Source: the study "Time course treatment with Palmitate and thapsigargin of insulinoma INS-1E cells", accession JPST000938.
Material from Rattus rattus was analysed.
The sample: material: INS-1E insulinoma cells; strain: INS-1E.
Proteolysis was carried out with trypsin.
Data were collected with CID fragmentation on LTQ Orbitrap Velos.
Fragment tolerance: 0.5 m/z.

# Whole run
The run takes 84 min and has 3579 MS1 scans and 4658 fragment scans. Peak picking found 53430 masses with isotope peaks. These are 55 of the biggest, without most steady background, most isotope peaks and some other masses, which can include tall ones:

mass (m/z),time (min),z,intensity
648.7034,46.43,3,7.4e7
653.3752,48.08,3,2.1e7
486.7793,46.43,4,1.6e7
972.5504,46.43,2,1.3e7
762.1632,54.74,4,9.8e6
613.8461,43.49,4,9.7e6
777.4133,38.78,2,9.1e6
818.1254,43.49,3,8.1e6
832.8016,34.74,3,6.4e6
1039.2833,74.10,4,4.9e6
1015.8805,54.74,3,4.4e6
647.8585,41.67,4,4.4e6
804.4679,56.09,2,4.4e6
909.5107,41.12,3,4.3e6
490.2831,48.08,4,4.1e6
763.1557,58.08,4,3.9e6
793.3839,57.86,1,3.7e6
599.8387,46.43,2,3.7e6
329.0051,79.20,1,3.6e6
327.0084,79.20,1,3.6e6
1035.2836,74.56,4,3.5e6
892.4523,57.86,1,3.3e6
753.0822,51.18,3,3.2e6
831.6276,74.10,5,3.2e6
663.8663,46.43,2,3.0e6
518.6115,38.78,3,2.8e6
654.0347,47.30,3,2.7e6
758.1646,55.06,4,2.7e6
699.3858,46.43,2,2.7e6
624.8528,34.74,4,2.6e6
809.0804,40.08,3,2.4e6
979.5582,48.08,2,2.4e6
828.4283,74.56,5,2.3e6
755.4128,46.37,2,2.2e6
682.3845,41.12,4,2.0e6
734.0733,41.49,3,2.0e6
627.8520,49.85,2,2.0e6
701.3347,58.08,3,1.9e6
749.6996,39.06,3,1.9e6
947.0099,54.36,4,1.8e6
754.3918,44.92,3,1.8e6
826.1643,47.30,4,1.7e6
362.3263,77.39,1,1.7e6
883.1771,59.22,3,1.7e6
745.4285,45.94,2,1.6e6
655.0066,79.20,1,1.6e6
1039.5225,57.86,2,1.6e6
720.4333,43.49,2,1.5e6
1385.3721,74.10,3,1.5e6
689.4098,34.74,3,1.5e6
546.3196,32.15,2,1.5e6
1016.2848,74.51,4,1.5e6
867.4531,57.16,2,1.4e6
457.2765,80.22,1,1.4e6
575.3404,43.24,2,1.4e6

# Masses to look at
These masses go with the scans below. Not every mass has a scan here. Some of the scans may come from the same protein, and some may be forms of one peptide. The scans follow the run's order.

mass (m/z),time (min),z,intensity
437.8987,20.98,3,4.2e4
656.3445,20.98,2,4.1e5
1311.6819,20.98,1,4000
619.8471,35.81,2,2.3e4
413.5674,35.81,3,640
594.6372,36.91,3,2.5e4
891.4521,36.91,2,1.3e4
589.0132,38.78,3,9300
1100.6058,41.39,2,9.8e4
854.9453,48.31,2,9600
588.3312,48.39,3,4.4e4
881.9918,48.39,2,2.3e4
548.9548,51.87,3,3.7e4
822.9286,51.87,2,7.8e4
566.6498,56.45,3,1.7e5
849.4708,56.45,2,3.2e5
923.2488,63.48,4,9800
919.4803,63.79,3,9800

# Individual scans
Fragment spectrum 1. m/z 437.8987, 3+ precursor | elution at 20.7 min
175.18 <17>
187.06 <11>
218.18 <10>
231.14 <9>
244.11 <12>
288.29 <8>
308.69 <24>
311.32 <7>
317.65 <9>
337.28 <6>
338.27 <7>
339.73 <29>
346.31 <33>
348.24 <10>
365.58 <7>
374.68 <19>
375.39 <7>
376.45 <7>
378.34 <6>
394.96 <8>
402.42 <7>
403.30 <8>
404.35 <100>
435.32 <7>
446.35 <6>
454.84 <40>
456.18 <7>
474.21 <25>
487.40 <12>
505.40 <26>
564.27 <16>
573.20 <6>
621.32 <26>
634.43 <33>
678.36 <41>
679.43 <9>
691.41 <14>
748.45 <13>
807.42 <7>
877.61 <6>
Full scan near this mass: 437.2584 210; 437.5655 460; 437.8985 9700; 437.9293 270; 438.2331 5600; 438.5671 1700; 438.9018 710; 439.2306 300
Explained peaks: 175.18 = y1, 218.18 = y3^2, 311.32 = y5^2, 337.28 = b4-18^2, 338.27 = y2, 339.73 = y6^2, 346.31 = b4^2, 374.68 = b5^2, 404.35 = b1 or y7^2, 435.32 = y3, 454.84 = y8^2, 487.40 = b2-18, 505.40 = b2, 564.27 = y4, 621.32 = y5, 634.43 = b3, 678.36 = y6, 679.43 = y6 M+1, 691.41 = b4, 748.45 = b5, 807.42 = y7, 877.61 = b6
Proposed sequence: [+304.2054]-VTEGGEPYR, 99%

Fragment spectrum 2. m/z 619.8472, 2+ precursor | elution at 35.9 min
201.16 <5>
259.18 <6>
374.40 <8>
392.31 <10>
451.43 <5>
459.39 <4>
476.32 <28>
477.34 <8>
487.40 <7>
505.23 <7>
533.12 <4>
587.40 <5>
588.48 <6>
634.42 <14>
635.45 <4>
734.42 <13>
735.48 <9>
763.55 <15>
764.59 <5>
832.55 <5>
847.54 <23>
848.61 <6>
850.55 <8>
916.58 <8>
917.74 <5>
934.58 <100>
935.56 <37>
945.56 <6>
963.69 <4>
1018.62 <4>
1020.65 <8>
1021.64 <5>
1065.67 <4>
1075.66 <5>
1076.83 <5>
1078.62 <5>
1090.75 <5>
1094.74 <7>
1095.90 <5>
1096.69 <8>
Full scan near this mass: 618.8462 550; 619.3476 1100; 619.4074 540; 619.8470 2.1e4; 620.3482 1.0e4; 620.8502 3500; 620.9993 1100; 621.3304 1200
Explained peaks: 259.18 = y2-17, 392.31 = b1, 459.39 = y4-17, 476.32 = y4, 487.40 = b2-18, 587.40 = y5-18, 634.42 = b3, 635.45 = b3 M+1, 734.42 = y6, 763.55 = b4, 764.59 = b4 M+1, 832.55 = b5-18, 847.54 = y7, 848.61 = y7 M+1, 850.55 = b5, 945.56 = b6-18, 963.69 = b6
Proposed sequence: [+304.2054]-SLEESITR, 99%

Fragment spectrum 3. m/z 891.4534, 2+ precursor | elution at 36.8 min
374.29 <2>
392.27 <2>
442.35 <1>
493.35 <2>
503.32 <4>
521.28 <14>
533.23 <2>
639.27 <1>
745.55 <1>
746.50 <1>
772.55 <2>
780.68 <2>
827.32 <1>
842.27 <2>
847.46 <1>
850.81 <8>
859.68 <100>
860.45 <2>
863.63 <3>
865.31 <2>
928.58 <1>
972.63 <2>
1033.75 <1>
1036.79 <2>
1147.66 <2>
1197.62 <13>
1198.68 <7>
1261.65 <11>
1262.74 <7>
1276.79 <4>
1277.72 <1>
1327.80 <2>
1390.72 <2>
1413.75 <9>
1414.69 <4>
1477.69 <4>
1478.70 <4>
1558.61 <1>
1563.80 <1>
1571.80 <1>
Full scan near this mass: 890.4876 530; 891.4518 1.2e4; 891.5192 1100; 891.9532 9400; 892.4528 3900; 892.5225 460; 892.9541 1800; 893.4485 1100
Explained peaks: 392.27 = b1, 493.35 = a2, 503.32 = b2-18, 521.28 = b2, 928.58 = b6-18, 1261.65 = y11, 1262.74 = y11 M+1, 1276.79 = b9, 1277.72 = b9 M+1
Proposed sequence: [+304.2054]-SEPQSLSNEALM[+15.9949]R, 99%

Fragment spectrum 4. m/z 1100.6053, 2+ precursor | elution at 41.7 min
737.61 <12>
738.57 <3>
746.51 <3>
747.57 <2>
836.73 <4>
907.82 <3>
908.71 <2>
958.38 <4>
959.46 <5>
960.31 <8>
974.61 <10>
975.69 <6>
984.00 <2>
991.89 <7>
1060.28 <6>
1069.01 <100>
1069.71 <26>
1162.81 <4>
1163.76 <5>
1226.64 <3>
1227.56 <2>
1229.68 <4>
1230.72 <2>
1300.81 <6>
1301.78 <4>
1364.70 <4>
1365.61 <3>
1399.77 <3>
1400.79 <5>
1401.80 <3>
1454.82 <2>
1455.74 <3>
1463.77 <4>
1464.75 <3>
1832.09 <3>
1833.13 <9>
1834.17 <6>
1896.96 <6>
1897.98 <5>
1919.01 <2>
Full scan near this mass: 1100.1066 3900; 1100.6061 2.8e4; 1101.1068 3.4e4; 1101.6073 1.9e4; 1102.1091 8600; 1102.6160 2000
Explained peaks: 737.61 = b1, 738.57 = b1 M+1, 746.51 = y6, 836.73 = b2, 907.82 = b3, 908.71 = b3 M+1, 974.61 = y8, 975.69 = y8 M+1, 1226.64 = b6, 1227.56 = b6 M+1, 1364.70 = y12, 1365.61 = y12 M+1, 1454.82 = b8, 1463.77 = y13, 1464.75 = y13 M+1
Proposed sequence: [+304.2054]-K[+304.2054]VAGM[+15.9949]DVELTVEER, 90%

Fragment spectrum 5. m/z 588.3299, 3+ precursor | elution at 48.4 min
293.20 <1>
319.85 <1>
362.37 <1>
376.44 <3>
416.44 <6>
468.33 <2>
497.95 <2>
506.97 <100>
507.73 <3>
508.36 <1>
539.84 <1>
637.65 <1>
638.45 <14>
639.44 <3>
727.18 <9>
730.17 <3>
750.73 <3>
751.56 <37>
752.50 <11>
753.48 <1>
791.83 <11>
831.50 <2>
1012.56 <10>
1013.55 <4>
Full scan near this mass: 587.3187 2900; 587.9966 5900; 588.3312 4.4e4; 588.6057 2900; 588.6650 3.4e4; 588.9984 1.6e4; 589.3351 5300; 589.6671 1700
Explained peaks: 376.44 = b4^2, 468.33 = b1, 506.97 = y6^2, 638.45 = b3, 727.18 = b8^2, 751.56 = b4, 752.50 = b4 M+1, 791.83 = b9^2, 1012.56 = y6, 1013.55 = y6 M+1
Proposed sequence: [+304.2054]-YLGIPGDK[+304.2054]EY, 99%

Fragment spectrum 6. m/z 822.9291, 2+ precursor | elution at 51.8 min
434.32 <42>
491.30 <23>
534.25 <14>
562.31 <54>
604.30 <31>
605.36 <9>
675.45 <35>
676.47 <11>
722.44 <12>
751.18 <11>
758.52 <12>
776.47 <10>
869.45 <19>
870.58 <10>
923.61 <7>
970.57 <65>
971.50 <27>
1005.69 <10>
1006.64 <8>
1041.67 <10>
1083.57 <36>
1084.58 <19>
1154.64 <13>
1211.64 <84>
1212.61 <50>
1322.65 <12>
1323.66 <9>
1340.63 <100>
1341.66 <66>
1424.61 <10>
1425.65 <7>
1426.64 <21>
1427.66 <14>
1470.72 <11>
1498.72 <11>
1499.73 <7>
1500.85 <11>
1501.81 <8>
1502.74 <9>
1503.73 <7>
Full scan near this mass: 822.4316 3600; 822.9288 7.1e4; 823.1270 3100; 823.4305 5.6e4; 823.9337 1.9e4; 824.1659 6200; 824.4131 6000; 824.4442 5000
Explained peaks: 434.32 = b1, 491.30 = b2, 534.25 = a3, 562.31 = b3, 604.30 = y4-17, 605.36 = y4-17 M+1, 675.45 = b4, 676.47 = b4 M+1, 722.44 = y5, 758.52 = b5-18, 776.47 = b5, 869.45 = y6, 870.58 = y6 M+1, 923.61 = b6, 970.57 = y7, 971.50 = y7 M+1, 1083.57 = y8, 1084.58 = y8 M+1, 1154.64 = y9, 1211.64 = y10, 1212.61 = y10 M+1, 1470.72 = b10
Proposed sequence: [+304.2054]-EGAITFTW[+31.9898]VER, 85%

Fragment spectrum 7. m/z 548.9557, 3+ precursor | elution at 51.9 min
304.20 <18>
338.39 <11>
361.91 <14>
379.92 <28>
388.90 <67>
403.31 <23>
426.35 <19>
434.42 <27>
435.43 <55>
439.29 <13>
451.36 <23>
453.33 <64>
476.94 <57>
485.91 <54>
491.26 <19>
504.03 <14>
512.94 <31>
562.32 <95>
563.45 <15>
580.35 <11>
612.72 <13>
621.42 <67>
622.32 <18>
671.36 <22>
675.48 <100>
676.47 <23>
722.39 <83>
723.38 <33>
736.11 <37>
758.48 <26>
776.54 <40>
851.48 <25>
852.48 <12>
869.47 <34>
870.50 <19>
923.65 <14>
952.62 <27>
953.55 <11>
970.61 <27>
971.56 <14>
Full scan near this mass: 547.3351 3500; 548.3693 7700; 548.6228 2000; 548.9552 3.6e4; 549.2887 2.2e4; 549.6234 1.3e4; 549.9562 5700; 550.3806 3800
Same neutral mass as scan 6, in a different charge state and at about the same time. The peaks in common include that scan's b2, b3, b4, b5, b6, y5, y6 and y7.
Explained peaks: 304.20 = y2, 338.39 = b4^2, 361.91 = y5^2, 379.92 = b5-18^2, 388.90 = b5^2, 403.31 = y3, 426.35 = y6-18^2, 434.42 = b1, 435.43 = y6^2, 453.33 = b6-18^2, 485.91 = y7^2, 491.26 = b2, 504.03 = b7-18^2, 512.94 = b7^2, 562.32 = b3, 563.45 = b3 M+1, 621.42 = y4, 622.32 = y4 M+1, 671.36 = b9^2, 675.48 = b4, 676.47 = b4 M+1, 722.39 = y5, 723.38 = y5 M+1, 736.11 = b10^2, 758.48 = b5-18, 776.54 = b5, 851.48 = y6-18, 852.48 = y6-18 M+1, 869.47 = y6, 870.50 = y6 M+1, 923.65 = b6, 970.61 = y7, 971.56 = y7 M+1
Proposed sequence: [+304.2054]-EGAITFTW[+31.9898]VER, 90%

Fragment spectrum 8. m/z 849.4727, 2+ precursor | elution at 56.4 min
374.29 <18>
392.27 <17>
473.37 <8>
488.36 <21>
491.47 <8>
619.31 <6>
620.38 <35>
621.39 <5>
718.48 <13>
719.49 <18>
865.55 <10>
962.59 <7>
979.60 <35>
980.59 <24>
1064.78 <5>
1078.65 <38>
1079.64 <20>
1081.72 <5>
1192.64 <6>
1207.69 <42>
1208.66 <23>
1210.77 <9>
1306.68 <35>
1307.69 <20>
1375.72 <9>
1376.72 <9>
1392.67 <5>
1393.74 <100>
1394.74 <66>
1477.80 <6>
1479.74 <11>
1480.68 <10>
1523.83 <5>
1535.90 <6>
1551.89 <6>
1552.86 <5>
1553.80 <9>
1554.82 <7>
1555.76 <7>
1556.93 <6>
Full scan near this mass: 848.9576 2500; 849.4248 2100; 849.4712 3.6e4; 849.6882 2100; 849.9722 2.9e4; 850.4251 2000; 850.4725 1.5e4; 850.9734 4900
Explained peaks: 392.27 = b1, 473.37 = b2-18, 488.36 = y4, 491.47 = b2, 620.38 = b3, 621.39 = b3 M+1, 718.48 = y6, 719.49 = b4, 865.55 = y7, 979.60 = y8, 1078.65 = y9, 1079.64 = y9 M+1, 1081.72 = b7, 1192.64 = b8-18, 1207.69 = y10, 1208.66 = y10 M+1, 1210.77 = b8, 1306.68 = y11, 1307.69 = y11 M+1, 1392.67 = b10-18, 1393.74 = b10-17, 1394.74 = b10-17 M+1, 1523.83 = b11
Proposed sequence: [+304.2054]-SVEVNFTESLLR, 99%

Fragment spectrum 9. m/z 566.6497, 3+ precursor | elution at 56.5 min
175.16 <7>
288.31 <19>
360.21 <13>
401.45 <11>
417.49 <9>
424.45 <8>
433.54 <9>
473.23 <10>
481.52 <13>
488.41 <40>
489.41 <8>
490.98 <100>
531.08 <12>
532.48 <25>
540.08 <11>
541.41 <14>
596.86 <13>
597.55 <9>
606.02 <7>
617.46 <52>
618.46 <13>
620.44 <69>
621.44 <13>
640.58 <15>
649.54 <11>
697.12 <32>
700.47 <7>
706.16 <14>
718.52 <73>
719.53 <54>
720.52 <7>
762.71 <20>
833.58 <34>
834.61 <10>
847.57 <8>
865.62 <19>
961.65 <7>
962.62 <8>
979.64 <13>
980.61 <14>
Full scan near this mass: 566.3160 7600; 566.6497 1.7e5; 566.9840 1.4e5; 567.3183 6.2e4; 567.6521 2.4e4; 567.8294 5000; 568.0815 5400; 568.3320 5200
Same neutral mass as scan 8, at another charge and at about the same time. Shared peaks include scan 8's b3, y4, y6, y7 and y8.
Explained peaks: 175.16 = y1, 288.31 = y2, 401.45 = y3, 417.49 = b5^2, 424.45 = y7-18^2, 433.54 = y7^2, 481.52 = y8-18^2, 488.41 = y4, 489.41 = y4 M+1, 490.98 = b6^2, 531.08 = y9-18^2, 532.48 = b7-18^2, 540.08 = y9^2, 541.41 = b7^2, 596.86 = b8-18^2, 606.02 = b8^2, 617.46 = y5, 618.46 = y5 M+1, 620.44 = b3, 621.44 = b3 M+1, 640.58 = b9-18^2, 649.54 = b9^2, 697.12 = b10-18^2, 700.47 = y6-18, 706.16 = b10^2, 718.52 = y6, 762.71 = b11^2, 833.58 = b5, 834.61 = b5 M+1, 847.57 = y7-18, 865.62 = y7, 961.65 = y8-18, 962.62 = b6-18 or y8-17, 979.64 = y8, 980.61 = b6
Proposed sequence: [+304.2054]-SVEVNFTESLLR, 99%

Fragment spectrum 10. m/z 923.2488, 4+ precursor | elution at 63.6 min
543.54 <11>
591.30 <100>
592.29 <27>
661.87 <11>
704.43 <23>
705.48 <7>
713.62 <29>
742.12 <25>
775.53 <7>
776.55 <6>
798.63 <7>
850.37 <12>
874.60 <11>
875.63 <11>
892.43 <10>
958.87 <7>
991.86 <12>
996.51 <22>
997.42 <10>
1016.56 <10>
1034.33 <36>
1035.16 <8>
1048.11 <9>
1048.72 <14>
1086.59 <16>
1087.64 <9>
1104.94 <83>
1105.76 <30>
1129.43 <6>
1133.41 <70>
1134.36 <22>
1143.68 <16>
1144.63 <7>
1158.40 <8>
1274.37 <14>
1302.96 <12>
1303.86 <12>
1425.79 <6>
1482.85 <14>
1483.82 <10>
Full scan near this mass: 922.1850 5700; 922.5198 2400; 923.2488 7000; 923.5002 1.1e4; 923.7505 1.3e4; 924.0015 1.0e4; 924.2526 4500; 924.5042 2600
Explained peaks: 591.30 = y4, 592.29 = y4 M+1, 704.43 = y5, 705.48 = y5 M+1, 713.62 = y13^2, 742.12 = y14^2, 775.53 = b5, 798.63 = y15^2, 874.60 = y7, 892.43 = y22^3, 991.86 = b13^2, 1016.56 = b7, 1048.11 = b14^2, 1086.59 = y9, 1087.64 = y9 M+1, 1104.94 = b15^2, 1133.41 = b16^2, 1143.68 = y10, 1144.63 = y10 M+1, 1274.37 = b19^2, 1302.96 = b20^2, 1425.79 = y13, 1482.85 = y14, 1483.82 = y14 M+1
Proposed sequence: [+304.2054]-GLNADQLSM[+15.9949]LGEK[+304.2054]LLGPNAGPDGLIPW[+31.9898]TR, 35%

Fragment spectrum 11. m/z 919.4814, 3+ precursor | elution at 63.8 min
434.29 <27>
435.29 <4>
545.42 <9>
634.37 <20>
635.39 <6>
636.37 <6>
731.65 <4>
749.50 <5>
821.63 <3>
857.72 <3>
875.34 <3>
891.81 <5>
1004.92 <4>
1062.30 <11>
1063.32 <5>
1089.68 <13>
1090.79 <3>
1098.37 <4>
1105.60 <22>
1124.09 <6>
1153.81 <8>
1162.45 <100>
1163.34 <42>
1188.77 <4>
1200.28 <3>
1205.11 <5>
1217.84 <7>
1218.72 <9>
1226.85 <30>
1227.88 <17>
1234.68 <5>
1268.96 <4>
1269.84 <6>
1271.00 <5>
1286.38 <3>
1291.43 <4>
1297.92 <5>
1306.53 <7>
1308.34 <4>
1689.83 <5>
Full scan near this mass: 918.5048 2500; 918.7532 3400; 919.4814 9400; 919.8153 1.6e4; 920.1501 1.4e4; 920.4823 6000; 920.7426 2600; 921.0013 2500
Explained peaks: 434.29 = b1, 435.29 = b1 M+1, 545.42 = y4-18 or y9^2, 634.37 = y5, 635.39 = y5 M+1, 891.81 = y15^2, 1062.30 = b15^2, 1089.68 = y9, 1090.79 = y9 M+1, 1162.45 = y19^2, 1218.72 = b18-18^2
Proposed sequence: [+304.2054]-EPW[+31.9898]LLASQYQDAIRDALFQR, 80%

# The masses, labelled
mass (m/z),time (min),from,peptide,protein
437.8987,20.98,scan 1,[+304.2054]-VTEGGEPYR,Ganab
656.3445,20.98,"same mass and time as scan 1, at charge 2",[+304.2054]-VTEGGEPYR,Ganab
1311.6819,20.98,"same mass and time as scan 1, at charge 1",[+304.2054]-VTEGGEPYR,Ganab
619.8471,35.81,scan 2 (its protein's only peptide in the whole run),[+304.2054]-SLEESITR,Palm (rests on one peptide)
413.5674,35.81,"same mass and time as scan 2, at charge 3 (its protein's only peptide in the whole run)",[+304.2054]-SLEESITR,Palm (rests on one peptide)
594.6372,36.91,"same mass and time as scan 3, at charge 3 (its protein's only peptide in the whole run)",[+304.2054]-SEPQSLSNEALM[+15.9949]R,Diablo (rests on one peptide)
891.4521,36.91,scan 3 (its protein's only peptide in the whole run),[+304.2054]-SEPQSLSNEALM[+15.9949]R,Diablo (rests on one peptide)
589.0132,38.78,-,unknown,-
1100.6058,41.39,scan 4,[+304.2054]-K[+304.2054]VAGM[+15.9949]DVELTVEER,Ywhae
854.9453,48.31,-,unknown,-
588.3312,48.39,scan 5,[+304.2054]-YLGIPGDK[+304.2054]EY,Txnrd1
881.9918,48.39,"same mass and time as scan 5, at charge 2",[+304.2054]-YLGIPGDK[+304.2054]EY,Txnrd1
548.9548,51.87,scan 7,[+304.2054]-EGAITFTW[+31.9898]VER,Stat1
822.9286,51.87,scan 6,[+304.2054]-EGAITFTW[+31.9898]VER,Stat1
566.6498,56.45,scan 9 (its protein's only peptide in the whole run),[+304.2054]-SVEVNFTESLLR,Pdcd10 (rests on one peptide)
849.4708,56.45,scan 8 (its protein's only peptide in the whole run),[+304.2054]-SVEVNFTESLLR,Pdcd10 (rests on one peptide)
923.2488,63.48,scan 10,[+304.2054]-GLNADQLSM[+15.9949]LGEK[+304.2054]LLGPNAGPDGLIPW[+31.9898]TR (only a guess),"Stat1, if the peptide is right"
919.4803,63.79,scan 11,[+304.2054]-EPW[+31.9898]LLASQYQDAIRDALFQR (uncertain),"Ganab, if the peptide is right"